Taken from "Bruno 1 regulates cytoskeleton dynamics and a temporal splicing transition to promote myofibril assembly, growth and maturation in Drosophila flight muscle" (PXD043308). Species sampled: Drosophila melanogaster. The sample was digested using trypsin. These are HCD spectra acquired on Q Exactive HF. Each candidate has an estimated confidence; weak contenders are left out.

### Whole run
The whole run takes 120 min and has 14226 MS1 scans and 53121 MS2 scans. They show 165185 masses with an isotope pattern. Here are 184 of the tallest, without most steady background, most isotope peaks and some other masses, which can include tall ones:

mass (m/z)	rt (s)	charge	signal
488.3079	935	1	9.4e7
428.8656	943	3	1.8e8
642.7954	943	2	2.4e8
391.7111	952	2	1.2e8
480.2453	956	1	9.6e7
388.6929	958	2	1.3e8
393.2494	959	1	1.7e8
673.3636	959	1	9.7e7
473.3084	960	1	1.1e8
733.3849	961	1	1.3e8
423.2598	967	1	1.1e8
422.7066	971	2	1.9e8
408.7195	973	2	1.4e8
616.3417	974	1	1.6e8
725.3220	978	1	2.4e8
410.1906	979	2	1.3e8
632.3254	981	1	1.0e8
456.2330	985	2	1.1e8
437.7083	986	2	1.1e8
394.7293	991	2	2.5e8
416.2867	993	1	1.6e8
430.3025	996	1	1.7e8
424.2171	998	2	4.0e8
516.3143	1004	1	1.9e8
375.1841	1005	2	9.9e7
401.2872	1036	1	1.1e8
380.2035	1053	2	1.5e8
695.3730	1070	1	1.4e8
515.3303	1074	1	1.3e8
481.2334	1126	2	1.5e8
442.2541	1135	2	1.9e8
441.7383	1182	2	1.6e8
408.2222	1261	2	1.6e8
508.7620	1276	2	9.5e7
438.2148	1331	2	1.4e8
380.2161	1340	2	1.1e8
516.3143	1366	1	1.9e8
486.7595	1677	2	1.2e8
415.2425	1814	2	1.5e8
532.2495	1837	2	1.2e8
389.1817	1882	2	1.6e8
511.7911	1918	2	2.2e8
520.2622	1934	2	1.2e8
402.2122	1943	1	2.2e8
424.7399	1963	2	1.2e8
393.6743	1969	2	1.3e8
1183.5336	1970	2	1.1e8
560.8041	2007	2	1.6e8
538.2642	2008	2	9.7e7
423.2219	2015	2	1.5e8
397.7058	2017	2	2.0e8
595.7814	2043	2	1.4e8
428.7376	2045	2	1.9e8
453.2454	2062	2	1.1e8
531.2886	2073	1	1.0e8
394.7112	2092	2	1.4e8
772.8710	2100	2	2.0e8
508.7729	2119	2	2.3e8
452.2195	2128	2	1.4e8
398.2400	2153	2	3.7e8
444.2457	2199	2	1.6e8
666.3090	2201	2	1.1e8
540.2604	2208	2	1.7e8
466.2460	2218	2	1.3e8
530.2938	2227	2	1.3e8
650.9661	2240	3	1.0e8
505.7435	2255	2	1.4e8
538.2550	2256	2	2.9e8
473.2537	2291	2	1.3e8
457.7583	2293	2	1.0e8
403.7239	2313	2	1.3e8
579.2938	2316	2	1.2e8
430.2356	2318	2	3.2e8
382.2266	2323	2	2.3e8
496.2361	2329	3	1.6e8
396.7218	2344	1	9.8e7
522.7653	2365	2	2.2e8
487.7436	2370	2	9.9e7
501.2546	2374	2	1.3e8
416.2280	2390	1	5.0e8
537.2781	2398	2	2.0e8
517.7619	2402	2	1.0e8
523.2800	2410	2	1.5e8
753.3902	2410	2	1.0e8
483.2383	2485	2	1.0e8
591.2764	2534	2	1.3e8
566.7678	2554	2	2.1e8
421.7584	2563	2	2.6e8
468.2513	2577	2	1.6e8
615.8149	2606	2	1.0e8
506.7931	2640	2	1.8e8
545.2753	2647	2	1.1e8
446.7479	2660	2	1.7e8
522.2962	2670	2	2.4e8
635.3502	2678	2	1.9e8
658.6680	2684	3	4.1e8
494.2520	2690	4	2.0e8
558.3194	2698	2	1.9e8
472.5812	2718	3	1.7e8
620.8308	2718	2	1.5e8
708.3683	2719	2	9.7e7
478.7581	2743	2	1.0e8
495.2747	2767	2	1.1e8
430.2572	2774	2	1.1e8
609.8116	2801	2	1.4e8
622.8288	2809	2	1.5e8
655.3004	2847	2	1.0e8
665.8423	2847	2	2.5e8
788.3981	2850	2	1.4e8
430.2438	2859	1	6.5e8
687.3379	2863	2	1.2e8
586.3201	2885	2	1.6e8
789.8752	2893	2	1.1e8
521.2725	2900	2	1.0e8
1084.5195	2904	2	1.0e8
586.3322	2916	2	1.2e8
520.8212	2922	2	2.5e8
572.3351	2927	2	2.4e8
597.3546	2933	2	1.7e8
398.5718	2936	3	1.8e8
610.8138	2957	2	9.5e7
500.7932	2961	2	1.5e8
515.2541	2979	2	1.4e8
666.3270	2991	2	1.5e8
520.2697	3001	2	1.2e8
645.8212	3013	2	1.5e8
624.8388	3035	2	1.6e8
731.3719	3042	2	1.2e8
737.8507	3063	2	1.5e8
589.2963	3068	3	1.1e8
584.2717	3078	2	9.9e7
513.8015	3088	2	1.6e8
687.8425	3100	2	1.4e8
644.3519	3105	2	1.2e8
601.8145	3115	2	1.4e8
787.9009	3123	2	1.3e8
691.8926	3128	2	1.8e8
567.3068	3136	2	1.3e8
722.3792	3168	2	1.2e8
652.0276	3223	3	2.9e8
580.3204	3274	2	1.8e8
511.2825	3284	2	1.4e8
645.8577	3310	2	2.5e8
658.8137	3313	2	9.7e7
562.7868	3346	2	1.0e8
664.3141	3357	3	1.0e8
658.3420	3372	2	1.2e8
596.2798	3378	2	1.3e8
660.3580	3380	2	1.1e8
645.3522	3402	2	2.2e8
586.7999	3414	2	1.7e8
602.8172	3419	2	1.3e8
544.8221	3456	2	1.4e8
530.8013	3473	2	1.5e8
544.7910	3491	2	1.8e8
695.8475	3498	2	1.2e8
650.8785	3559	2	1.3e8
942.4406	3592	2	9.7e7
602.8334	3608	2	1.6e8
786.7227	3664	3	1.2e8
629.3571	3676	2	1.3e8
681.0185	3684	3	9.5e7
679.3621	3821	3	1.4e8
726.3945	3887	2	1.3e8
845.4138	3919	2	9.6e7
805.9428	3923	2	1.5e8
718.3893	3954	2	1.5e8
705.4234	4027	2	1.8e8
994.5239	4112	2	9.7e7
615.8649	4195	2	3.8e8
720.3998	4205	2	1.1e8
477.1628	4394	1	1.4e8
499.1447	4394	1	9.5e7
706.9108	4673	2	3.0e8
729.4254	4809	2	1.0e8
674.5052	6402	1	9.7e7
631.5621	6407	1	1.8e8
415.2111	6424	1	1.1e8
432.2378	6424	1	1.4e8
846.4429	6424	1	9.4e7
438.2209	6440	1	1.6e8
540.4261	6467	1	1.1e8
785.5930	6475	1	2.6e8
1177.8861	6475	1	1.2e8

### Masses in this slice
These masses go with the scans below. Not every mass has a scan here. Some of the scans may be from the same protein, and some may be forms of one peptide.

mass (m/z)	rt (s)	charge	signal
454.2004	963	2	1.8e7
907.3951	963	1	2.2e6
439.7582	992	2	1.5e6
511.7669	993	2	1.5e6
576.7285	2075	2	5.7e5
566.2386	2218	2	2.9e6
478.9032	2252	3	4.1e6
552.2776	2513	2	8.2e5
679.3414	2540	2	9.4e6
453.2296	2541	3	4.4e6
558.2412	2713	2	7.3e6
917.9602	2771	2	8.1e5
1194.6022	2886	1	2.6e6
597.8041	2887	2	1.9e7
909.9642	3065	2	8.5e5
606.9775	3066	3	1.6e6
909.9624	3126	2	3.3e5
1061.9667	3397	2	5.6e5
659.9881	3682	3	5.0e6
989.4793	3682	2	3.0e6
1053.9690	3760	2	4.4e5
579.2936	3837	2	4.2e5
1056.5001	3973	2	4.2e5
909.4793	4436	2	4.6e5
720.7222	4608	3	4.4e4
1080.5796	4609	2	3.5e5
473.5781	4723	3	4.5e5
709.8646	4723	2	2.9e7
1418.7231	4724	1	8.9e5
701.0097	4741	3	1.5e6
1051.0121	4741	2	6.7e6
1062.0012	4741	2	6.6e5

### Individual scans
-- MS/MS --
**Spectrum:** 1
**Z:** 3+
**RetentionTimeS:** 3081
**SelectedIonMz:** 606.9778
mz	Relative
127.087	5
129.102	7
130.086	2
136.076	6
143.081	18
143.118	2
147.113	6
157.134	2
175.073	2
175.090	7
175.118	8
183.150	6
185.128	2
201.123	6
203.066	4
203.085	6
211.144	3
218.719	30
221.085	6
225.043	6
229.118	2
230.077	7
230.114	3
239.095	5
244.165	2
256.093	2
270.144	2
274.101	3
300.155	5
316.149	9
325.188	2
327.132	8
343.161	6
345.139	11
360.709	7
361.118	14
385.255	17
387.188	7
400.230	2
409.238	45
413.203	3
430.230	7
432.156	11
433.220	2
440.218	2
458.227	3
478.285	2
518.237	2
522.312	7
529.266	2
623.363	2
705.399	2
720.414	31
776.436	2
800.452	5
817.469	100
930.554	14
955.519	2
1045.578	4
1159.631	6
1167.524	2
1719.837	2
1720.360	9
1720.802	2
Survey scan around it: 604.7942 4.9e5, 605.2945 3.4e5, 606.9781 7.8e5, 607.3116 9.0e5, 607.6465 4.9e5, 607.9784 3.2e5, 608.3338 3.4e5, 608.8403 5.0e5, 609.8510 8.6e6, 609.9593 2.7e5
Match: AASDIAMNDLPPTHPIR - high, 99%
From: 14-3-3 protein epsilon (14-3-3epsilon, P92177)
Peak annotations: b(2) = 143.081, IA-CO internal = 157.134, SD-CO internal = 175.073, AM-CO internal = 175.090, y(1) = 175.118, LP-CO internal = 183.150, IA internal = 185.128, DI-CO internal = 201.123, SD internal = 203.066, AM internal = 203.085, LP internal = 211.144, DI internal = 229.118, ND internal = 230.077, b(3) = 230.114, DIA internal = 300.155, SDI internal = 316.149, b(4)-H2O = 327.132, NDL internal = 343.161, b(4) = 345.139, y(6)^2 = 360.709, MND internal = 361.118, y(3) = 385.255, ASDI internal = 387.188, y(7)-H2O^2 = 400.230, y(7)^2 = 409.238, a(5) = 430.230, AMND internal = 432.156, PPTH internal = 433.220, b(5)-H2O = 440.218, b(5) = 458.227, y(4) = 522.312, b(6) = 529.266, y(5) = 623.363, y(6) = 720.414, y(7)-NH3 = 800.452, y(7) = 817.469, y(8) = 930.554, y(9) = 1045.578, y(10) = 1159.631

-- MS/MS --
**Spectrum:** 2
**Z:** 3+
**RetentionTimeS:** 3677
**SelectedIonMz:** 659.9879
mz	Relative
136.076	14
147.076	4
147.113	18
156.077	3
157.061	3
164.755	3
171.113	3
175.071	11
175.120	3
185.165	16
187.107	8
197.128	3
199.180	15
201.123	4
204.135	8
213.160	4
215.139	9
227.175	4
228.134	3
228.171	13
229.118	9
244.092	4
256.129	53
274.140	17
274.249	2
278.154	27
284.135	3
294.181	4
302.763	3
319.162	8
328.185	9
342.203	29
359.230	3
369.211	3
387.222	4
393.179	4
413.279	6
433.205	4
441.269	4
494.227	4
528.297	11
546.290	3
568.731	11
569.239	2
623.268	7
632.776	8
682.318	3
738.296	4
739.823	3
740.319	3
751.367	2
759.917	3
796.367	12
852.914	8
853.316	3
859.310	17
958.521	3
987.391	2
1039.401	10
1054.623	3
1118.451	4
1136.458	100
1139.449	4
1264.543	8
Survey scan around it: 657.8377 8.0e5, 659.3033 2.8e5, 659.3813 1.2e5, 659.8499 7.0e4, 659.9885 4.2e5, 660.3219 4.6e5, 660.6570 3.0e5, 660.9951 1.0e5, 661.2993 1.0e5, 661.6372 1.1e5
Match: SSVLLDVKPWDDETDMK - high, 99%
From: Probable elongation factor 1-beta (eEF1beta, O96827)
Peak annotations: a(2) = 147.076, y(1) = 147.113, b(2)-H2O = 157.061, b(2) = 175.071, VL-CO internal = 185.165, SV internal = 187.107, LL-CO internal = 199.180, LD-CO internal = 201.123, VL internal = 213.160, LL internal = 227.175, VK internal = 228.171, LD internal = 229.118, b(3)-H2O = 256.129, b(3) = 274.140, y(2) = 278.154, LDV internal = 328.185, LLD internal = 342.203, a(4) = 359.230, b(4)-H2O = 369.211, b(4) = 387.222, y(3) = 393.179, VLLD internal = 441.269, y(4) = 494.227, y(9)^2 = 568.731, y(5) = 623.268, y(10)^2 = 632.776, y(11)^2 = 682.318, y(6) = 738.296, y(12)^2 = 739.823, y(12)^2 isotope = 740.319, y(13)^2 = 796.367, y(14)^2 = 852.914, y(7) = 853.316, y(8) = 1039.401, y(9)-H2O = 1118.451, y(9) = 1136.458, y(10) = 1264.543

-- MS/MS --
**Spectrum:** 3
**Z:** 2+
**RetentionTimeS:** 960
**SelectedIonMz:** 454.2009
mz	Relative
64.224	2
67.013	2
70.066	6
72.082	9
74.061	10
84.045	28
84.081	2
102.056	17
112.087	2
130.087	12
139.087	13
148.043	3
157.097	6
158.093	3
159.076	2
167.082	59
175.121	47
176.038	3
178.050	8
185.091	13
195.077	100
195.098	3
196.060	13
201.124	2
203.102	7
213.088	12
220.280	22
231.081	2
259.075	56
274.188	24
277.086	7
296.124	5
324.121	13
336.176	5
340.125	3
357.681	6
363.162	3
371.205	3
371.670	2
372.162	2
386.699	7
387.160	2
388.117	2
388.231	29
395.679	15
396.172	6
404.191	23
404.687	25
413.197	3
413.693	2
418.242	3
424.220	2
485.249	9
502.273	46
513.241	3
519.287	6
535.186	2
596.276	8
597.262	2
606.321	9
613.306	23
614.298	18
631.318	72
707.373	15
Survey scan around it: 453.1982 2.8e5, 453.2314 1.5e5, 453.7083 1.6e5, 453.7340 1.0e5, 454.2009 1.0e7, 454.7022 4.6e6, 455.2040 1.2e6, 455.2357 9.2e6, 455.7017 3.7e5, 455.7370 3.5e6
Match: EM[Oxidation]ENNVR - high, 99%
From: Probable elongation factor 1-beta (eEF1beta, O96827)
Peak annotations: Imm-V = 72.082, Imm-E-H2O = 84.045, a(1) = 102.056, Imm-R-NH3 = 112.087, y(1)-NH3 = 158.093, y(1) = 175.121, b(2)-CH4SO = 213.088, b(2)-H2O = 259.075, y(2) = 274.188, b(2) = 277.086, y(3)-NH3 = 371.205, b(3)-H2O = 388.117, y(3) = 388.231, y(4)-NH3 = 485.249, y(4) = 502.273, y(5)-H2O = 613.306, y(5)-NH3 = 614.298, y(5) = 631.318

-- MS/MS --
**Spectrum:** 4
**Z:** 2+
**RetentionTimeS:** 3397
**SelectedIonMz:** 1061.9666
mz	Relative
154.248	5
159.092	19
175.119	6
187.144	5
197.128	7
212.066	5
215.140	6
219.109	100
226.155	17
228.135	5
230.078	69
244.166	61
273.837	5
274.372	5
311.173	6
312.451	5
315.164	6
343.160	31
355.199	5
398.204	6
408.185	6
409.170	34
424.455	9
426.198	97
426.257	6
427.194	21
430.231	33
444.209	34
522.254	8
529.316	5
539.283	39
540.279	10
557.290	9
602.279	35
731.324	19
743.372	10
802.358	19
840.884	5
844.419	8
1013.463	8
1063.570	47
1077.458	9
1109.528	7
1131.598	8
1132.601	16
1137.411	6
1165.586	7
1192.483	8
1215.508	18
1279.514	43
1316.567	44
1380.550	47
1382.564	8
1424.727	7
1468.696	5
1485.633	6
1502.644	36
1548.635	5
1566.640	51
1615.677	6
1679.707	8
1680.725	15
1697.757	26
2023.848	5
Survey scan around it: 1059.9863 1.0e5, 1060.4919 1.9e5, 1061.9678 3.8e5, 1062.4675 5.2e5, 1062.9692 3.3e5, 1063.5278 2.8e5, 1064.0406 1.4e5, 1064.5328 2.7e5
Match: DNLTLWTSDM[Oxidation]QAEGDGEPK - high, 99%
From: a variant or close relative of 14-3-3 protein epsilon (14-3-3epsilon, P92177)
Peak annotations: Imm-W = 159.092, LT-CO internal = 187.144, LT-H2O internal = 197.128, b(2)-H2O = 212.066, LT internal = 215.140, y(2)-H2O = 226.155, NL internal = 228.135, b(2) = 230.078, y(2) = 244.166, a(3) = 315.164, b(3) = 343.160, y(3)-H2O = 355.199, b(4)-H2O = 426.198, y(4) = 430.231, b(4) = 444.209, b(5)-H2O = 539.283, b(5) = 557.290, y(6) = 602.279, y(7) = 731.324, b(6) = 743.372, y(8) = 802.358, b(7) = 844.419, y(10) = 1077.458, y(11) = 1192.483, y(12)-CH4SO = 1215.508, y(12) = 1279.514, y(13)-CH4SO = 1316.567, y(13) = 1380.550, y(14)-CH4SO = 1502.644, y(14)-H2O = 1548.635, y(14) = 1566.640, y(15) = 1679.707

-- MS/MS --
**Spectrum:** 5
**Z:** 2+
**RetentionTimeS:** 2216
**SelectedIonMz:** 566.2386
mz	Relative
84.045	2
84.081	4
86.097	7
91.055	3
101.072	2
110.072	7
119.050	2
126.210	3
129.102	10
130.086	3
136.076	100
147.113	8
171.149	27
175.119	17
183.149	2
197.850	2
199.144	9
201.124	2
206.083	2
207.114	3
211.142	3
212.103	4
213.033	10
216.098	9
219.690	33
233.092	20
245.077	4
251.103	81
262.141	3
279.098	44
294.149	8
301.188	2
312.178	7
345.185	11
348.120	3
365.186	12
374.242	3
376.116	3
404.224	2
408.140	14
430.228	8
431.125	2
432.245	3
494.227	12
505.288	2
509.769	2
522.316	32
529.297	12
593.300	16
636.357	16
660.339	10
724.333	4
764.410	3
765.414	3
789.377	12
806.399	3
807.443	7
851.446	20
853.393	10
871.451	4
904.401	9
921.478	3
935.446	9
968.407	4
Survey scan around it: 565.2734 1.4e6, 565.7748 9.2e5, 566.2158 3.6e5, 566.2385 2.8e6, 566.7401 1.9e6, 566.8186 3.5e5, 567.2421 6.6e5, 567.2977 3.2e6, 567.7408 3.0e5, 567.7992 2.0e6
Match: YDEMVEAM[Oxidation]K - high, 99%
From: 14-3-3 protein epsilon (14-3-3epsilon, P92177)
Peak annotations: Imm-E-H2O = 84.045, Imm-K-NH3 = 84.081, y(1)-H2O = 129.102, y(1)-NH3 = 130.086, Imm-Y = 136.076, y(1) = 147.113, DE internal = 245.077, a(2) = 251.103, b(2) = 279.098, y(2) = 294.149, y(3)-CH4SO = 301.188, y(3) = 365.186, DEM internal = 376.116, b(3) = 408.140, y(4)-CH4SO = 430.228, y(4) = 494.227, y(5)-CH4SO = 529.297, y(5) = 593.300, y(6)-CH4SO = 660.339, y(6) = 724.333, y(7)-CH4SO = 789.377, y(8) = 968.407

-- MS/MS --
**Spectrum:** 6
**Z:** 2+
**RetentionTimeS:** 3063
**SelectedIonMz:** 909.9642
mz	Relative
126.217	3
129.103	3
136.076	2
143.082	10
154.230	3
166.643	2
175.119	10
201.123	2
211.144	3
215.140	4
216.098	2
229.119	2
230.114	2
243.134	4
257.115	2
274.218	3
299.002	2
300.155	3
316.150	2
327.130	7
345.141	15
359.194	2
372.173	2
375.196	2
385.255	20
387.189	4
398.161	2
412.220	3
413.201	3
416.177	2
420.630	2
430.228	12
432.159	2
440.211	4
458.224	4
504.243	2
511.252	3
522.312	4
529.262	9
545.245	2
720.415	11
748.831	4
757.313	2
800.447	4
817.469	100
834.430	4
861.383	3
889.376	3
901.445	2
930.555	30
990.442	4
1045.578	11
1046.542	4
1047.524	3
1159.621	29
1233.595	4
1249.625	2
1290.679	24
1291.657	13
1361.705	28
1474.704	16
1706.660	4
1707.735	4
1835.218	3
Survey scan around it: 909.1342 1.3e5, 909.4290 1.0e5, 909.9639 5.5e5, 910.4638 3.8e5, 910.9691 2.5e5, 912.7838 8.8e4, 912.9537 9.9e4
The same neutral mass as scan 1, at another charge and at about the same time. Shared peaks include that scan's y(1), y(3), y(4), y(6), y(7), y(8), y(9) and y(10).
Match: AASDIAMNDLPPTHPIR - high, 99%
From: 14-3-3 protein epsilon (14-3-3epsilon, P92177)
Peak annotations: b(2) = 143.082, y(1) = 175.119, DI-CO internal = 201.123, LP internal = 211.144, DI internal = 229.119, b(3) = 230.114, DIA internal = 300.155, SDI internal = 316.150, b(4)-H2O = 327.130, b(4) = 345.141, y(3) = 385.255, ASDI internal = 387.189, a(5) = 430.228, b(5)-H2O = 440.211, b(5) = 458.224, b(6)-H2O = 511.252, y(4) = 522.312, b(6) = 529.262, y(6) = 720.415, b(8)-NH3 = 757.313, y(7)-NH3 = 800.447, y(7) = 817.469, a(9) = 861.383, b(9) = 889.376, prec-NH3^2 = 901.445, y(8) = 930.555, y(9) = 1045.578, y(10) = 1159.621, y(11) = 1290.679, y(12) = 1361.705

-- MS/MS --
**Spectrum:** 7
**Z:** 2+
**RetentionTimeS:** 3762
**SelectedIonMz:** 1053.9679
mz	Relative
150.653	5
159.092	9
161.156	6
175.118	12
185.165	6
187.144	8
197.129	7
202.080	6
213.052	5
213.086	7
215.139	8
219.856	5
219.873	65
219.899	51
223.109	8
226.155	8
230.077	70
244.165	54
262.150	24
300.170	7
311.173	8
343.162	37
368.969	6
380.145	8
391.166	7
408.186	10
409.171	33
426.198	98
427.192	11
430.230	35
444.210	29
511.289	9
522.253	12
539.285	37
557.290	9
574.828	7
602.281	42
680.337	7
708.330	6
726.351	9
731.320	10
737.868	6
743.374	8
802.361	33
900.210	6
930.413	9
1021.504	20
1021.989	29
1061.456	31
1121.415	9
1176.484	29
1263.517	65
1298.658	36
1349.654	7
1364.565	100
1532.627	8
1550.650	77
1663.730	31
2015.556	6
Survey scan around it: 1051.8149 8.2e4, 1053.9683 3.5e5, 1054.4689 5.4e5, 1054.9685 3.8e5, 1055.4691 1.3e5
Compared with scan 4, the neutral mass is about 16.00 Da lighter. Recurring here: that scan's b(4), b(5), b(6), y(2), y(4), y(6), y(7) and y(8). Moved by the same mass: scan 4's y(10) to 1061.456, y(11) to 1176.484, y(12) to 1263.517, y(13) to 1364.565, y(14) to 1550.650.
Match: DNLTLWTSDMQAEGDGEPK - high, 99%
From: a variant or close relative of 14-3-3 protein epsilon (14-3-3epsilon, P92177)
Peak annotations: Imm-W = 159.092, LT-CO internal = 187.144, LT-H2O internal = 197.129, a(2) = 202.080, b(2)-NH3 = 213.052, LT internal = 215.139, y(2)-H2O = 226.155, b(2) = 230.077, y(2) = 244.165, LW internal = 300.170, b(3) = 343.162, b(4)-H2O = 426.198, y(4) = 430.230, b(4) = 444.210, b(5)-H2O = 539.285, b(5) = 557.290, y(6) = 602.281, b(6)-NH3 = 726.351, y(7) = 731.320, b(6) = 743.374, y(8) = 802.361, y(9) = 930.413, y(10) = 1061.456, y(11) = 1176.484, y(12) = 1263.517, y(13) = 1364.565, y(14)-H2O = 1532.627, y(14) = 1550.650, y(15) = 1663.730

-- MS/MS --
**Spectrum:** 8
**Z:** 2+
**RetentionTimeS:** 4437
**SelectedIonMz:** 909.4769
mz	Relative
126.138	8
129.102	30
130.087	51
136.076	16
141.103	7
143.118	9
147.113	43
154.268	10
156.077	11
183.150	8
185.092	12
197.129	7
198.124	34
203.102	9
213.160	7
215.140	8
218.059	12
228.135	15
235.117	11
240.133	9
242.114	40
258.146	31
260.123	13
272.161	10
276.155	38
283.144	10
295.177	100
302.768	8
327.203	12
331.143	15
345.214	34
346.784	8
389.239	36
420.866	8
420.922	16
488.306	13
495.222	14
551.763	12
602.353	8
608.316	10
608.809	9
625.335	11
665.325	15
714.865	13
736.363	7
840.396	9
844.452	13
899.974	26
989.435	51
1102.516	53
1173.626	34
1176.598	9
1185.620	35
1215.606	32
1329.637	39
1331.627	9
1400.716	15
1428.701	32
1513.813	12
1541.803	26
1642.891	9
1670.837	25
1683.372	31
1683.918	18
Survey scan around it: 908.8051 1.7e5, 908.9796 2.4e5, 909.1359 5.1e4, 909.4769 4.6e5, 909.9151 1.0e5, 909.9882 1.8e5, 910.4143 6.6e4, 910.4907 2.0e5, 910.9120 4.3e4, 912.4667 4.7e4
Match: ELRDIC[Carbamidomethyl]SDILNVLEK selected as M+1 - high, 99%
From: 14-3-3 protein epsilon (14-3-3epsilon, P92177)
Peak annotations: y(1)-H2O = 129.102, y(1)-NH3 = 130.087, y(1) = 147.113, VL internal = 213.160, a(2) = 215.140, LN internal = 228.135, y(2)-H2O = 258.146, y(2) = 276.155, LNV internal = 327.203, y(3) = 389.239, y(4) = 488.306, b(8)^2 = 495.222, b(9)^2 = 551.763, y(5) = 602.353, b(10)^2 = 608.316, b(11)^2 = 665.325, b(12)^2 = 714.865, y(14)^2 = 844.452, prec-H2O^2 = 899.974, b(8) = 989.435, b(9) = 1102.516, b(10) = 1215.606, b(11) = 1329.637, y(12)-H2O = 1400.716, b(12) = 1428.701, a(13) = 1513.813, b(13) = 1541.803, b(14) = 1670.837

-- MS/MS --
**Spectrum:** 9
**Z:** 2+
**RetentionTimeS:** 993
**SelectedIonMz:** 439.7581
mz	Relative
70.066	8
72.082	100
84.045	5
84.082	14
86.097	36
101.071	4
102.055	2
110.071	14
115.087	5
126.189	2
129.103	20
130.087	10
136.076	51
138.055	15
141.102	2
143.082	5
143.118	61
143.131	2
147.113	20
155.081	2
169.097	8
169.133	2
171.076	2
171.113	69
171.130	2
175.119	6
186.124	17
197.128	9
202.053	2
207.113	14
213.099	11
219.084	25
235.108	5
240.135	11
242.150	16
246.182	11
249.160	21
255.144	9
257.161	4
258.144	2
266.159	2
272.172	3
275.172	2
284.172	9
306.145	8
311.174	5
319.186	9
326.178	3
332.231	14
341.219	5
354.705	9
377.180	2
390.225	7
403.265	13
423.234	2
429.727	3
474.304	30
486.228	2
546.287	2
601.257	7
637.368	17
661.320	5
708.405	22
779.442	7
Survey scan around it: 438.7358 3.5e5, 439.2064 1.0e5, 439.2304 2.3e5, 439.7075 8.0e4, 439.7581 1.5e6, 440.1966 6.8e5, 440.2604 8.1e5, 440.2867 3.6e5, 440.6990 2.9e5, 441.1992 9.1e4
Match: VAAYAAK[Carbamidomethyl]K - fairly high, 90%
From: Probable elongation factor 1-beta (eEF1beta, O96827)
Peak annotations: Imm-V = 72.082, Imm-K-NH3 = 84.082, AA-CO internal = 115.087, y(1)-H2O = 129.103, y(1)-NH3 = 130.087, Imm-Y = 136.076, AA internal = 143.082, a(2) = 143.118, y(1) = 147.113, b(2) = 171.113, AY-CO internal = 207.113, AY internal = 235.108, b(3) = 242.150, AK[Carbamidomethyl] internal = 257.161, AAY internal = 306.145, y(5)^2 = 319.186, y(2) = 332.231, y(6)^2 = 354.705, AAYA internal = 377.180, y(7)^2 = 390.225, y(3) = 403.265, y(4) = 474.304, y(5) = 637.368, y(6) = 708.405, y(7) = 779.442

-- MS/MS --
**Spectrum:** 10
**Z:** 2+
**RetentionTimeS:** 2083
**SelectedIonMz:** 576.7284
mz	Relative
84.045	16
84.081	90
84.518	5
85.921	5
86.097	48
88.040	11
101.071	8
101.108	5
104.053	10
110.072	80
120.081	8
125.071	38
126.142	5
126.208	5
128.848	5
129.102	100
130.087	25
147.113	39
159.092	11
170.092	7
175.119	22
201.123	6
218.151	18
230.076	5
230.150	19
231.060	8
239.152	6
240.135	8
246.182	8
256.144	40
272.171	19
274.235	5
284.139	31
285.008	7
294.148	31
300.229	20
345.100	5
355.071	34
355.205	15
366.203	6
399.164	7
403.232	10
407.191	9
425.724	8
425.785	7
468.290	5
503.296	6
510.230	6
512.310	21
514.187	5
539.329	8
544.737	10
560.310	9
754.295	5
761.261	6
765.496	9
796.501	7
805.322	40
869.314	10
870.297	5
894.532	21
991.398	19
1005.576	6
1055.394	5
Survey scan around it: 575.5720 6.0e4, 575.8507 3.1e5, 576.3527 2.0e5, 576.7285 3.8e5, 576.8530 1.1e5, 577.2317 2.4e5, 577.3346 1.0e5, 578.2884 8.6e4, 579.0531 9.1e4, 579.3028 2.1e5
Match: PWDDETDM[Oxidation]K - high, 99%
From: Probable elongation factor 1-beta (eEF1beta, O96827)
Peak annotations: Imm-E-H2O = 84.045, Imm-K-NH3 = 84.081, Imm-D = 88.040, Imm-K = 101.108, Imm-M = 104.053, y(1)-H2O = 129.102, y(1)-NH3 = 130.087, y(1) = 147.113, Imm-W = 159.092, y(2)-CH4SO = 230.150, a(2) = 256.144, b(2) = 284.139, y(2) = 294.148, b(3) = 399.164, y(4) = 510.230, b(4) = 514.187, y(6) = 754.295, y(7)-CH4SO = 805.322, y(7) = 869.314, y(8)-CH4SO = 991.398, y(8) = 1055.394

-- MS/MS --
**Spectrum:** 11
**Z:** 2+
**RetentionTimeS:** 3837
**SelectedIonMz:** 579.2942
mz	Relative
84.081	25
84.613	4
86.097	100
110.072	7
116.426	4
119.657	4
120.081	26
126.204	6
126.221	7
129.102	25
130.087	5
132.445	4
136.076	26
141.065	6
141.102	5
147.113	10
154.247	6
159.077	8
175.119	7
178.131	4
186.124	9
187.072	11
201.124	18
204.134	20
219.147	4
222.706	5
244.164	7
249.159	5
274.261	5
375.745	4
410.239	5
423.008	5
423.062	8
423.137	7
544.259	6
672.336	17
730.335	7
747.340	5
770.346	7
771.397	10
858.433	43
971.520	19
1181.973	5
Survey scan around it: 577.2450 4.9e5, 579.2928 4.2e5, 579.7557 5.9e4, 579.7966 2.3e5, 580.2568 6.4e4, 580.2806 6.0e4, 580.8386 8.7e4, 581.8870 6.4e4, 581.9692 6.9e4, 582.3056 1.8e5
Match: ADLSVFDALGK with a sodium ion in place of a proton (+21.982 Da) (unlocalised) - fairly high, 90%
From: Probable elongation factor 1-beta (eEF1beta, O96827)
Peak annotations: Imm-K-NH3 = 84.081, Imm-L/I = 86.097, Imm-F = 120.081, y(1)-H2O = 129.102, y(1)-NH3 = 130.087, y(1) = 147.113, a(2) = 159.077, y(2)-H2O = 186.124, b(2) = 187.072, LS internal = 201.124, y(2) = 204.134, y(6) = 672.336, b(7) = 770.346, y(7) = 771.397, y(8) = 858.433, y(9) = 971.520

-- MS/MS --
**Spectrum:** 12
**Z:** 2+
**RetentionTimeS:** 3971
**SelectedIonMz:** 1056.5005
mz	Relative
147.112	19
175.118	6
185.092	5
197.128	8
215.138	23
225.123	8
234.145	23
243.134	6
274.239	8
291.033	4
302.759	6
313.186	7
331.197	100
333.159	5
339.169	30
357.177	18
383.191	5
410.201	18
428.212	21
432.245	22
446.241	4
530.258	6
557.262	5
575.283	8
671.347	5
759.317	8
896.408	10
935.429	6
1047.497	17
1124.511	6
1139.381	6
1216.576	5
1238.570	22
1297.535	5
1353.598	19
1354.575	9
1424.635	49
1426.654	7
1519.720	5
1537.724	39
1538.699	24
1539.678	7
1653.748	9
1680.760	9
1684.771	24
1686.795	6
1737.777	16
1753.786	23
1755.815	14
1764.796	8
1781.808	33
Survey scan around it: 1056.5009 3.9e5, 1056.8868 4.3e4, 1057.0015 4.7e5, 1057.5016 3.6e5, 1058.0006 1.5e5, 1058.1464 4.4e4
Match: ELNAFLADNSYISGYTPSK with a sodium ion in place of a proton (+21.982 Da); the site is not settled - fairly high, 90%
From: Probable elongation factor 1-beta (eEF1beta, O96827)
Peak annotations: y(1) = 147.112, PS internal = 185.092, a(2) = 215.138, b(2)-H2O = 225.123, y(2) = 234.145, b(2) = 243.134, y(3)-H2O = 313.186, y(3) = 331.197, b(3)-H2O = 339.169, b(3) = 357.177, b(4)-H2O = 410.201, b(4) = 428.212, y(4) = 432.245, LNAF internal = 446.241, b(5)-H2O = 557.262, b(5) = 575.283, b(6)-NH3 = 671.347, b(8) = 896.408, y(17)^2 = 935.429, prec-H2O^2 = 1047.497, y(11) = 1216.576, y(12) = 1353.598, y(13) = 1424.635, y(14)-H2O = 1519.720, y(14) = 1537.724, b(15) = 1680.760, y(15) = 1684.771, y(16)-H2O = 1737.777, y(16) = 1755.815, b(16)-NH3 = 1764.796, b(16) = 1781.808

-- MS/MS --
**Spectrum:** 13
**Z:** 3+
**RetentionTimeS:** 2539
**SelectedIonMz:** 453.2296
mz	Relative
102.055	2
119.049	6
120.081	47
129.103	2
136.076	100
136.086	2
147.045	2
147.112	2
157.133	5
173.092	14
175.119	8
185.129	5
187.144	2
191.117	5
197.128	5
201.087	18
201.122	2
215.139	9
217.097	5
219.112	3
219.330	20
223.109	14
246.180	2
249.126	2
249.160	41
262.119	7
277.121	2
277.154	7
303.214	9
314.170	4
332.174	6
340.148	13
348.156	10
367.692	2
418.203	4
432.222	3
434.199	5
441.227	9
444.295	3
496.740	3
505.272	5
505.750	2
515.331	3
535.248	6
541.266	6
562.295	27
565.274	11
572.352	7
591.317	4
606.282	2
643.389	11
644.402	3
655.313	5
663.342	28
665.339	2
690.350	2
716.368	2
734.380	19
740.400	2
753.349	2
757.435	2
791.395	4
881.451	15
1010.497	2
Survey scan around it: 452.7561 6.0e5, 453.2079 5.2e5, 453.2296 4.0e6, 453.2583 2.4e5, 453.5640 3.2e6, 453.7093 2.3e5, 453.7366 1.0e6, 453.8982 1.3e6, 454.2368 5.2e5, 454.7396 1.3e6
Match: YLAEFATGSDRK - high, 99%
From: 14-3-3 protein epsilon (14-3-3epsilon, P92177)
Peak annotations: Imm-E = 102.055, Imm-F = 120.081, y(1)-H2O = 129.103, Imm-Y = 136.076, y(1) = 147.112, LA-CO internal = 157.133, AT internal = 173.092, LA internal = 185.129, FA-CO internal = 191.117, AE internal = 201.087, FA internal = 219.112, a(2) = 249.160, b(2) = 277.154, y(2) = 303.214, LAE internal = 314.170, y(6)^2 = 332.174, AEF internal = 348.156, y(7)^2 = 367.692, y(8)-H2O^2 = 432.222, y(8)^2 = 441.227, y(9)-H2O^2 = 496.740, y(4) = 505.272, y(9)^2 = 505.750, y(10)^2 = 541.266, y(5) = 562.295, b(11)^2 = 606.282, y(6) = 663.342, y(7)-H2O = 716.368, y(7) = 734.380, y(8) = 881.451, y(9) = 1010.497

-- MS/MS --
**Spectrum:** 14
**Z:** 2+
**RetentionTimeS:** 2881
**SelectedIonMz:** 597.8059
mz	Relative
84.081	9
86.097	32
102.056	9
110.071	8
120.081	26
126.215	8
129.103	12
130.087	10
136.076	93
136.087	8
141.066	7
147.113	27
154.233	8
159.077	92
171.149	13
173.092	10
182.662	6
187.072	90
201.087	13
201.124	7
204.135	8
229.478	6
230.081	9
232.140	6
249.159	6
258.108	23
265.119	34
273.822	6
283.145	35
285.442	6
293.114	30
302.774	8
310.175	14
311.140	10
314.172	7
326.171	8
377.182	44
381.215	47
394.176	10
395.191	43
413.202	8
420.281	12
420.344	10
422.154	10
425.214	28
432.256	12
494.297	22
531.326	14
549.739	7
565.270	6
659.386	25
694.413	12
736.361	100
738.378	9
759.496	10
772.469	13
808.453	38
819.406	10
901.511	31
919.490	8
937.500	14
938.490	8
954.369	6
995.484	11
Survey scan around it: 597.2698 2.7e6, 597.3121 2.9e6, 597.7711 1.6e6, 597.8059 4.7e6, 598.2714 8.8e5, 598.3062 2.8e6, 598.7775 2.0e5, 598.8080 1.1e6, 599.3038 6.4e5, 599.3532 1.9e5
Match: DAAENSLIAYK - high, 99%
From: 14-3-3 protein epsilon (14-3-3epsilon, P92177)
Peak annotations: Imm-K-NH3 = 84.081, Imm-L/I = 86.097, Imm-E = 102.056, y(1)-H2O = 129.103, y(1)-NH3 = 130.087, Imm-Y = 136.076, y(1) = 147.113, a(2) = 159.077, AE-CO internal = 173.092, b(2) = 187.072, AE internal = 201.087, SL internal = 201.124, b(3) = 258.108, y(2) = 310.175, y(3) = 381.215, y(4) = 494.297, y(6) = 694.413, y(7) = 808.453, y(8)-H2O = 919.490, y(8) = 937.500

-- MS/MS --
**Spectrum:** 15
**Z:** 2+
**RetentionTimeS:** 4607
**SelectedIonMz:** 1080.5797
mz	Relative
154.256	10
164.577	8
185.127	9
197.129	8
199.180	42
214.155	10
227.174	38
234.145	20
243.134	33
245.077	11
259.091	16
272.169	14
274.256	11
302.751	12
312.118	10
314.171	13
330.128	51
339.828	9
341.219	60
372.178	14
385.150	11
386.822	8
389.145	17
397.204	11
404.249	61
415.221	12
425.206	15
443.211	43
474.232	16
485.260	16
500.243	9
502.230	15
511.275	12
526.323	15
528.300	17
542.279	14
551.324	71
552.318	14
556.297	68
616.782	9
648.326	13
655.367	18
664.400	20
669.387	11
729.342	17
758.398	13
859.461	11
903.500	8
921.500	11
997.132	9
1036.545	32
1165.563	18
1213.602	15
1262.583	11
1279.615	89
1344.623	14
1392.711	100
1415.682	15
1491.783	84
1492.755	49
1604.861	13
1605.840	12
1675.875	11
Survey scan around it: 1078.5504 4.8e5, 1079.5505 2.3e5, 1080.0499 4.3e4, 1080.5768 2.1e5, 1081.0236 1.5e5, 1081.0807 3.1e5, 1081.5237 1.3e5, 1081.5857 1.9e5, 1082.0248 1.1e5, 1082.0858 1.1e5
Match: LLEEAIVLNEDEQIFGLSK - high, 99%
From: RH47216p (CG10220, A1Z9W2)
Peak annotations: AI internal = 185.127, a(2) = 199.180, b(2) = 227.174, y(2) = 234.145, LE internal = 243.134, ED internal = 245.077, EE internal = 259.091, EEA-H2O internal = 312.118, EAI internal = 314.171, EEA internal = 330.128, LEE internal = 372.178, y(4) = 404.249, LEEA internal = 443.211, b(4) = 485.260, a(5) = 528.300, y(5) = 551.324, b(5) = 556.297, y(6) = 664.400, b(6) = 669.387, y(8)-H2O = 903.500, y(8) = 921.500, y(9) = 1036.545, y(10) = 1165.563, y(11)-NH3 = 1262.583, y(11) = 1279.615, y(12) = 1392.711, y(13) = 1491.783, y(14) = 1604.861, y(15) = 1675.875

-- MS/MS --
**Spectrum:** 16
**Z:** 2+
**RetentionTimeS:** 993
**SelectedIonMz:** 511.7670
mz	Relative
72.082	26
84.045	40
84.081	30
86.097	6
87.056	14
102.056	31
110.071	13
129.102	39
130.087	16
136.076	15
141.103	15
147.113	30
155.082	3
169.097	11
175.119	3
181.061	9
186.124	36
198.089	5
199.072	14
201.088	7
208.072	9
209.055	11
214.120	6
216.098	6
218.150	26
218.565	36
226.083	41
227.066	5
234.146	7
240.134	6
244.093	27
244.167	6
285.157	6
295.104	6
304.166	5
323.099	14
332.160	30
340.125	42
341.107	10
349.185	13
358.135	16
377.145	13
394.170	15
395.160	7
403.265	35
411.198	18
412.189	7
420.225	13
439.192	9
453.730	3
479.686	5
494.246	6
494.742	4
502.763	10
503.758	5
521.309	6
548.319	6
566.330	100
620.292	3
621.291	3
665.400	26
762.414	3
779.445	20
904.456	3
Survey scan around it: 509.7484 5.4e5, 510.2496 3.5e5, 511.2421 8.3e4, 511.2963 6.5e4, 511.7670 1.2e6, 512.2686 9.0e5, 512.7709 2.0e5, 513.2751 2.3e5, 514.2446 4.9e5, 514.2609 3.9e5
Match: ENNVYK[Carbamidomethyl]AK - fairly high, 90%
From: 14-3-3 protein epsilon (14-3-3epsilon, P92177)
Peak annotations: Imm-V = 72.082, Imm-E-H2O = 84.045, Imm-K-NH3 = 84.081, Imm-N = 87.056, a(1) = 102.056, y(1)-H2O = 129.102, y(1)-NH3 = 130.087, Imm-Y = 136.076, y(1) = 147.113, NV-CO internal = 186.124, NV internal = 214.120, a(2) = 216.098, y(2) = 218.150, b(2)-H2O = 226.083, b(2)-NH3 = 227.066, b(2) = 244.093, b(3)-H2O = 340.125, b(3)-NH3 = 341.107, YK[Carbamidomethyl] internal = 349.185, b(3) = 358.135, y(3) = 403.265, YK[Carbamidomethyl]A internal = 420.225, b(4)-H2O = 439.192, prec-H2O^2 = 502.763, y(4)-H2O = 548.319, y(4) = 566.330, y(5) = 665.400, y(6)-NH3 = 762.414, y(6) = 779.445

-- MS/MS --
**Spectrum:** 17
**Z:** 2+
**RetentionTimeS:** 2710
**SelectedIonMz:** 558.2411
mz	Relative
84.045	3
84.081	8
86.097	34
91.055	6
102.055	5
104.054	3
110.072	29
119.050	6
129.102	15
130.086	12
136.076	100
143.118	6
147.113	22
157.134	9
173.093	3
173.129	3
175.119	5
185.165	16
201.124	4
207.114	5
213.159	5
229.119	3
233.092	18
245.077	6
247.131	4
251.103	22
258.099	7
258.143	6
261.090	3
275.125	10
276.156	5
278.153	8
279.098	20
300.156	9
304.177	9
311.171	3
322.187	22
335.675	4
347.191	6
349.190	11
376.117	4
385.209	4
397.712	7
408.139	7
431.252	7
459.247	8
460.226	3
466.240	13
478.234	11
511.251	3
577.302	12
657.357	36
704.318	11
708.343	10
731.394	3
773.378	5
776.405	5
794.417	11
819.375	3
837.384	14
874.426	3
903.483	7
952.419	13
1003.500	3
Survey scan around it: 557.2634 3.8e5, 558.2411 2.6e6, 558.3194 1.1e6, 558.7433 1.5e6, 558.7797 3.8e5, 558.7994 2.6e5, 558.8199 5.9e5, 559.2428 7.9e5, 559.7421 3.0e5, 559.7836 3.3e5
Against scan 5, this peptide measures about 16.00 Da lighter. Shared peaks include that scan's b(2), b(3) and y(1). Shifted by that mass: that scan's y(2) to 278.153, y(3) to 349.190, y(4) to 478.234, y(5) to 577.302, y(6) to 708.343.
Match: YDEMVEAMK - high, 99%
From: 14-3-3 protein epsilon (14-3-3epsilon, P92177)
Peak annotations: Imm-E-H2O = 84.045, Imm-K-NH3 = 84.081, Imm-E = 102.055, Imm-M = 104.054, y(1)-H2O = 129.102, y(1)-NH3 = 130.086, Imm-Y = 136.076, y(1) = 147.113, VE-CO internal = 201.124, VE internal = 229.119, DE internal = 245.077, a(2) = 251.103, b(2)-H2O = 261.090, y(2) = 278.153, b(2) = 279.098, VEA internal = 300.156, y(3) = 349.190, DEM internal = 376.117, b(3) = 408.139, y(4)-H2O = 460.226, y(4) = 478.234, y(5) = 577.302, y(6) = 708.343, y(7)-H2O = 819.375, y(7) = 837.384, y(8) = 952.419

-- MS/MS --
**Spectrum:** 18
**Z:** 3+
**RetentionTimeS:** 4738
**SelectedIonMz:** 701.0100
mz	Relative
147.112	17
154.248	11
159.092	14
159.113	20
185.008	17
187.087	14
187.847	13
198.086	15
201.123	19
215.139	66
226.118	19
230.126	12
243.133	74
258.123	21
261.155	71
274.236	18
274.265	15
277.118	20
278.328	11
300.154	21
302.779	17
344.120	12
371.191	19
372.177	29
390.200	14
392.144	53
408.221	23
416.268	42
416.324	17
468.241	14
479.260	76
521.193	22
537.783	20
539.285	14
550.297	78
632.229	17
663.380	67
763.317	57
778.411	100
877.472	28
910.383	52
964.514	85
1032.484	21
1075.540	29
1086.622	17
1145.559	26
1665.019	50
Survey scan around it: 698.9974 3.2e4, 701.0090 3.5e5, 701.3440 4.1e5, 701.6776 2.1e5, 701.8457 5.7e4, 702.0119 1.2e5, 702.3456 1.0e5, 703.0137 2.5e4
Match: IEEFEDFVQSVDIAAFNK - high, 99%
From: Probable elongation factor 1-beta (eEF1beta, O96827)
Peak annotations: y(1) = 147.112, a(2) = 215.139, b(2) = 243.133, y(2) = 261.155, EF internal = 277.118, DIA internal = 300.154, DIAA internal = 371.191, b(3) = 372.177, FED internal = 392.144, y(3) = 408.221, y(4) = 479.260, y(10)-H2O^2 = 537.783, y(5) = 550.297, y(6) = 663.380, b(6) = 763.317, y(7) = 778.411, y(8) = 877.472, b(7) = 910.383, y(9) = 964.514, y(10)-NH3 = 1075.540

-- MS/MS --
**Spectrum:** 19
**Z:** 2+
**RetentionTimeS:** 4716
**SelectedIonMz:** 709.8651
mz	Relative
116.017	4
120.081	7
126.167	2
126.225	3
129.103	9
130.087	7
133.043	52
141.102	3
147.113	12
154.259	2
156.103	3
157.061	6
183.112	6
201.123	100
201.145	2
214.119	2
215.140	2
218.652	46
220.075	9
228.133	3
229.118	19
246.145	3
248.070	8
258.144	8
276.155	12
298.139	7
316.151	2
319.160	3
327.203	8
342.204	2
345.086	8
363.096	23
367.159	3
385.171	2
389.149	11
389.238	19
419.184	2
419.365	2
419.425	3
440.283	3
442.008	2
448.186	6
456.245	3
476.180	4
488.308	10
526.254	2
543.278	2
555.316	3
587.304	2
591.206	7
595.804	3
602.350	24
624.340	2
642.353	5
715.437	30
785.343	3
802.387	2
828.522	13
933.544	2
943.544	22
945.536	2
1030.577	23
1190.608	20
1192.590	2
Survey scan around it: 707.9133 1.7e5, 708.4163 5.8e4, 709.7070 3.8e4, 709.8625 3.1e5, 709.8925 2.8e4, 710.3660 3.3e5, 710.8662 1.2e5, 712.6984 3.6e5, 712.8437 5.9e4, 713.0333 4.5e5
Match: DIC[Carbamidomethyl]SDILNVLEK - high, 99%
From: 14-3-3 protein epsilon (14-3-3epsilon, P92177)
Peak annotations: y(1)-H2O = 129.103, y(1)-NH3 = 130.087, Imm-C(cam) = 133.043, y(1) = 147.113, a(2) = 201.123, NV internal = 214.119, C[Carbamidomethyl]S-CO internal = 220.075, LN internal = 228.133, b(2) = 229.118, C[Carbamidomethyl]S internal = 248.070, y(2)-H2O = 258.144, y(2) = 276.155, SDI-H2O internal = 298.139, SDI internal = 316.151, LNV internal = 327.203, DIL internal = 342.204, C[Carbamidomethyl]SD-H2O internal = 345.086, C[Carbamidomethyl]SD internal = 363.096, b(3) = 389.149, y(3) = 389.238, ILNV internal = 440.283, a(4) = 448.186, DILN internal = 456.245, b(4) = 476.180, y(4) = 488.308, b(5) = 591.206, y(10)^2 = 595.804, y(5) = 602.350, y(6) = 715.437, y(7) = 828.522, y(8) = 943.544, y(9) = 1030.577, y(10) = 1190.608

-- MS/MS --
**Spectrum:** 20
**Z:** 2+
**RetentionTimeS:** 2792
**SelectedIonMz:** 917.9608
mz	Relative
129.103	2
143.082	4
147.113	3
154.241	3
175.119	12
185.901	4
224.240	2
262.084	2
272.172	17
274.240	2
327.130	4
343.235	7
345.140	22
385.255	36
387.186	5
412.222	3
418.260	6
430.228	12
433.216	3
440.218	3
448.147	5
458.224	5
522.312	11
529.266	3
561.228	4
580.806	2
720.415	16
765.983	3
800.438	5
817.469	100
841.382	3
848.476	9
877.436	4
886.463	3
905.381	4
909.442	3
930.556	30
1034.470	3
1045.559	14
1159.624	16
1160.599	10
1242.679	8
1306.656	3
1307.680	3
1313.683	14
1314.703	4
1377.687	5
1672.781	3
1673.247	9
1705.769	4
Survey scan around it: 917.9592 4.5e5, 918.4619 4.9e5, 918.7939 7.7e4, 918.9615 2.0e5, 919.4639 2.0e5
Against scan 6, this peptide measures about 15.99 Da heavier. Shared peaks include that scan's b(6), y(1), y(3), y(4), y(6), y(7), y(8) and y(10). Moved by the same mass: scan 6's y(11) to 1306.656, y(12) to 1377.687.
Match: AASDIAM[Oxidation]NDLPPTHPIR - high, 99%
From: 14-3-3 protein epsilon (14-3-3epsilon, P92177)
Peak annotations: b(2) = 143.082, y(1) = 175.119, M[Oxidation]N internal = 262.084, b(4)-H2O = 327.130, b(4) = 345.140, y(3) = 385.255, ASDI internal = 387.186, a(5) = 430.228, PPTH internal = 433.216, b(5)-H2O = 440.218, AM[Oxidation]ND internal = 448.147, b(5) = 458.224, y(4) = 522.312, b(6) = 529.266, y(6) = 720.415, y(7)-NH3 = 800.438, y(7) = 817.469, prec-NH3^2 = 909.442, y(8) = 930.556, y(10) = 1159.624, y(11) = 1306.656, y(12) = 1377.687

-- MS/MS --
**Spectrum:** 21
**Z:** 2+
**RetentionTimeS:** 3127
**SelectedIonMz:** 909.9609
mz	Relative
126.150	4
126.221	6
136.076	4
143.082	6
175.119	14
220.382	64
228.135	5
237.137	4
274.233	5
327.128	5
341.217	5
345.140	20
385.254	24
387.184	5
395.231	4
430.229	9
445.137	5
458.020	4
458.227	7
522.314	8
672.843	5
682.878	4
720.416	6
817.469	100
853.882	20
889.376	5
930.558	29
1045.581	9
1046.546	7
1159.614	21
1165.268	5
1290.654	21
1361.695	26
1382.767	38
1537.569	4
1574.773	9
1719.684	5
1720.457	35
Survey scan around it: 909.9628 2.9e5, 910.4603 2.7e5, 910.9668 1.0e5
Same neutral mass as scan 1, at another charge. The peaks in common include that scan's y(1), y(3), y(4), y(6), y(7), y(8), y(9) and y(10).
Match: AASDIAMNDLPPTHPIR - high, 99%
From: 14-3-3 protein epsilon (14-3-3epsilon, P92177)
Peak annotations: b(2) = 143.082, y(1) = 175.119, b(4)-H2O = 327.128, b(4) = 345.140, y(3) = 385.254, a(5) = 430.229, b(5) = 458.227, y(4) = 522.314, y(12)-NH3^2 = 672.843, y(6) = 720.416, y(7) = 817.469, b(9) = 889.376, y(8) = 930.558, y(9) = 1045.581, y(10) = 1159.614, y(11) = 1290.654, y(12) = 1361.695

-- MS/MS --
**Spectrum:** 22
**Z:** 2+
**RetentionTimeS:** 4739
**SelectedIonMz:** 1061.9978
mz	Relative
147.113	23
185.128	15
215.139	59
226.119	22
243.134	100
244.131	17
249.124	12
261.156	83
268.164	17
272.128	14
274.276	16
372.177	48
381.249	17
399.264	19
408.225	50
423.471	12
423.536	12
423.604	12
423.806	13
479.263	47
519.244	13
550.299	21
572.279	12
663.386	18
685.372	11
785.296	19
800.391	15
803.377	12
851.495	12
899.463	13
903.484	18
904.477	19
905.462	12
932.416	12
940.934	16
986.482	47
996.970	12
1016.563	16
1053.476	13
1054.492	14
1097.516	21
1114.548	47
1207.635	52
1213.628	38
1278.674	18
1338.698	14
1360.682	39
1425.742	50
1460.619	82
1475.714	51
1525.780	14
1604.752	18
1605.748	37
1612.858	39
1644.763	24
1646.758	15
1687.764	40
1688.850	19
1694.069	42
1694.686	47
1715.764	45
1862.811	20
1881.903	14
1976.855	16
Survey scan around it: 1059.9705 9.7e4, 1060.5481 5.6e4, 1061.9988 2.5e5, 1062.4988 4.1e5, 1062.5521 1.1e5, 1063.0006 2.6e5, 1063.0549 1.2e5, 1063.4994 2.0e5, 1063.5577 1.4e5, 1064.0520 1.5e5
Against scan 18, the neutral mass is about 21.97 Da heavier. The peaks in common include scan 18's b(2), b(3), y(1), y(2), y(3), y(4), y(5) and y(6). Moved by the same mass: scan 18's y(7) to 800.391, y(8) to 899.463, y(9) to 986.482.
Match: IEEFEDFVQSVDIAAFNK and a sodium ion in place of a proton (+21.982 Da), position not fixed by the fragments - fairly high, 90%
From: Probable elongation factor 1-beta (eEF1beta, O96827)
Peak annotations: y(1) = 147.113, IA internal = 185.128, a(2) = 215.139, b(2) = 243.134, y(2)-NH3 = 244.131, y(2) = 261.156, b(3) = 372.177, y(3) = 408.225, y(4) = 479.263, b(4) = 519.244, y(5) = 550.299, y(6) = 663.386, y(7) = 800.391, y(8) = 899.463, y(16)-NH3^2 = 932.416, y(16)^2 = 940.934, y(9) = 986.482, prec-NH3^2 = 1053.476, y(10)-NH3 = 1097.516, y(10) = 1114.548, y(11) = 1213.628, y(12) = 1360.682, b(12) = 1460.619, y(13) = 1475.714, y(14) = 1604.752, b(14) = 1644.763, b(15) = 1715.764, b(16) = 1862.811, b(17) = 1976.855

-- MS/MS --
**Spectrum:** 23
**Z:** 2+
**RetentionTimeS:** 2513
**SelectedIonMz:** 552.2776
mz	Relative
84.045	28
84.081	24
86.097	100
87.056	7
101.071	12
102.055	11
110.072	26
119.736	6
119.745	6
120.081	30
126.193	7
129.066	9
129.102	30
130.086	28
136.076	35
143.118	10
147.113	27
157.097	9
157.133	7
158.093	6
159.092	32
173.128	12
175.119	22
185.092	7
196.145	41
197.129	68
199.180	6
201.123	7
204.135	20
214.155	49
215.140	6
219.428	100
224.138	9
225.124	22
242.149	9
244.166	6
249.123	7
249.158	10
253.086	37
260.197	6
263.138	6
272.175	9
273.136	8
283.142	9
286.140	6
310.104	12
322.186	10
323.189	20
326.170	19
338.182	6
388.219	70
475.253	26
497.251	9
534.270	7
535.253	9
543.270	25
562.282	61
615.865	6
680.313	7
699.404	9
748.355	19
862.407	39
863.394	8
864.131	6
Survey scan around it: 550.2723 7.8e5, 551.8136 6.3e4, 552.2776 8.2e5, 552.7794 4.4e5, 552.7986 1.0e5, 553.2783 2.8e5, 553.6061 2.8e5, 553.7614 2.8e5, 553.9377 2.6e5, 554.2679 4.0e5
Match: QINWSSPSGK - high, 99%
From: RH47216p (CG10220, A1Z9W2)
Peak annotations: Imm-Q-NH3 = 84.045, Imm-K-NH3 = 84.081, Imm-L/I = 86.097, Imm-N = 87.056, a(1) = 101.071, y(1)-H2O = 129.102, y(1)-NH3 = 130.086, y(1) = 147.113, SP-CO internal = 157.097, Imm-W = 159.092, SP internal = 185.092, y(2) = 204.135, a(2) = 214.155, b(2)-H2O = 224.138, b(2)-NH3 = 225.124, b(2) = 242.149, y(6)-NH3^2 = 273.136, b(3)-H2O = 338.182, y(4) = 388.219, y(5) = 475.253, prec-H2O^2 = 543.270, y(6) = 562.282, y(7) = 748.355, y(8) = 862.407

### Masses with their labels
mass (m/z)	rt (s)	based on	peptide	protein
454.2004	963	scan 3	EM[Oxidation]ENNVR	eEF1beta
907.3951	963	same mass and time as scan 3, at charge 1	EM[Oxidation]ENNVR	eEF1beta
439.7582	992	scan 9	VAAYAAK[Carbamidomethyl]K	eEF1beta
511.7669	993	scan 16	ENNVYK[Carbamidomethyl]AK	14-3-3epsilon
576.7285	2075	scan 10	PWDDETDM[Oxidation]K	eEF1beta
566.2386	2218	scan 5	YDEMVEAM[Oxidation]K	14-3-3epsilon
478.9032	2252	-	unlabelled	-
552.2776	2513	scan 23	QINWSSPSGK	RH47216p (A1Z9W2)
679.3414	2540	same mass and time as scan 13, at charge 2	YLAEFATGSDRK	14-3-3epsilon
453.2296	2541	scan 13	YLAEFATGSDRK	14-3-3epsilon
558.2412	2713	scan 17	YDEMVEAMK	14-3-3epsilon
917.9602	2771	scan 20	AASDIAM[Oxidation]NDLPPTHPIR	14-3-3epsilon
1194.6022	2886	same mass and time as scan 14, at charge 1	DAAENSLIAYK	14-3-3epsilon
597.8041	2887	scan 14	DAAENSLIAYK	14-3-3epsilon
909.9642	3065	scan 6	AASDIAMNDLPPTHPIR	14-3-3epsilon
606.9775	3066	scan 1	AASDIAMNDLPPTHPIR	14-3-3epsilon
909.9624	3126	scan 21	AASDIAMNDLPPTHPIR	14-3-3epsilon
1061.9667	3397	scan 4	DNLTLWTSDM[Oxidation]QAEGDGEPK	a variant or close relative of 14-3-3epsilon
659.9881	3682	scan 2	SSVLLDVKPWDDETDMK	eEF1beta
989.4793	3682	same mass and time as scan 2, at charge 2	SSVLLDVKPWDDETDMK	eEF1beta
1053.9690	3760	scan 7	DNLTLWTSDMQAEGDGEPK	a variant or close relative of 14-3-3epsilon
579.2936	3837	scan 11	ADLSVFDALGK with a sodium ion in place of a proton (+21.982 Da) (unlocalised)	eEF1beta
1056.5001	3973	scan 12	ELNAFLADNSYISGYTPSK plus a sodium ion in place of a proton (+21.982 Da), site not determined	eEF1beta
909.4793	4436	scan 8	ELRDIC[Carbamidomethyl]SDILNVLEK selected as M+1	14-3-3epsilon
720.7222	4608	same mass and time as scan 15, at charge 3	LLEEAIVLNEDEQIFGLSK	RH47216p (A1Z9W2)
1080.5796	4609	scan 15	LLEEAIVLNEDEQIFGLSK	RH47216p (A1Z9W2)
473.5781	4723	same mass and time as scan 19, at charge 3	DIC[Carbamidomethyl]SDILNVLEK	14-3-3epsilon
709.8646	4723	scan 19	DIC[Carbamidomethyl]SDILNVLEK	14-3-3epsilon
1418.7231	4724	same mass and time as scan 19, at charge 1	DIC[Carbamidomethyl]SDILNVLEK	14-3-3epsilon
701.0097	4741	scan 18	IEEFEDFVQSVDIAAFNK	eEF1beta
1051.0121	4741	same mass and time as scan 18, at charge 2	IEEFEDFVQSVDIAAFNK	eEF1beta
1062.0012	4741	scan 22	IEEFEDFVQSVDIAAFNK, carrying a sodium ion in place of a proton (+21.982 Da) at an undetermined site	eEF1beta

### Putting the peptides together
- Scans 1, 4, 5, 6, 7, 8, 13, 14, 16, 17, 19, 20 and 21: 8 peptides of 14-3-3 protein epsilon (14-3-3epsilon, P92177) or of its close relatives.
- Scans 2, 3, 9, 10, 11, 12, 18 and 22: 7 peptides of Probable elongation factor 1-beta (eEF1beta, O96827). These scans cover residues 14-43, 120-127, 137-160 and 204-221 of its 222 residues.
- Scans 15 and 23: 2 peptides of RH47216p (CG10220, A1Z9W2). These scans cover residues 139-167 of its 320 residues.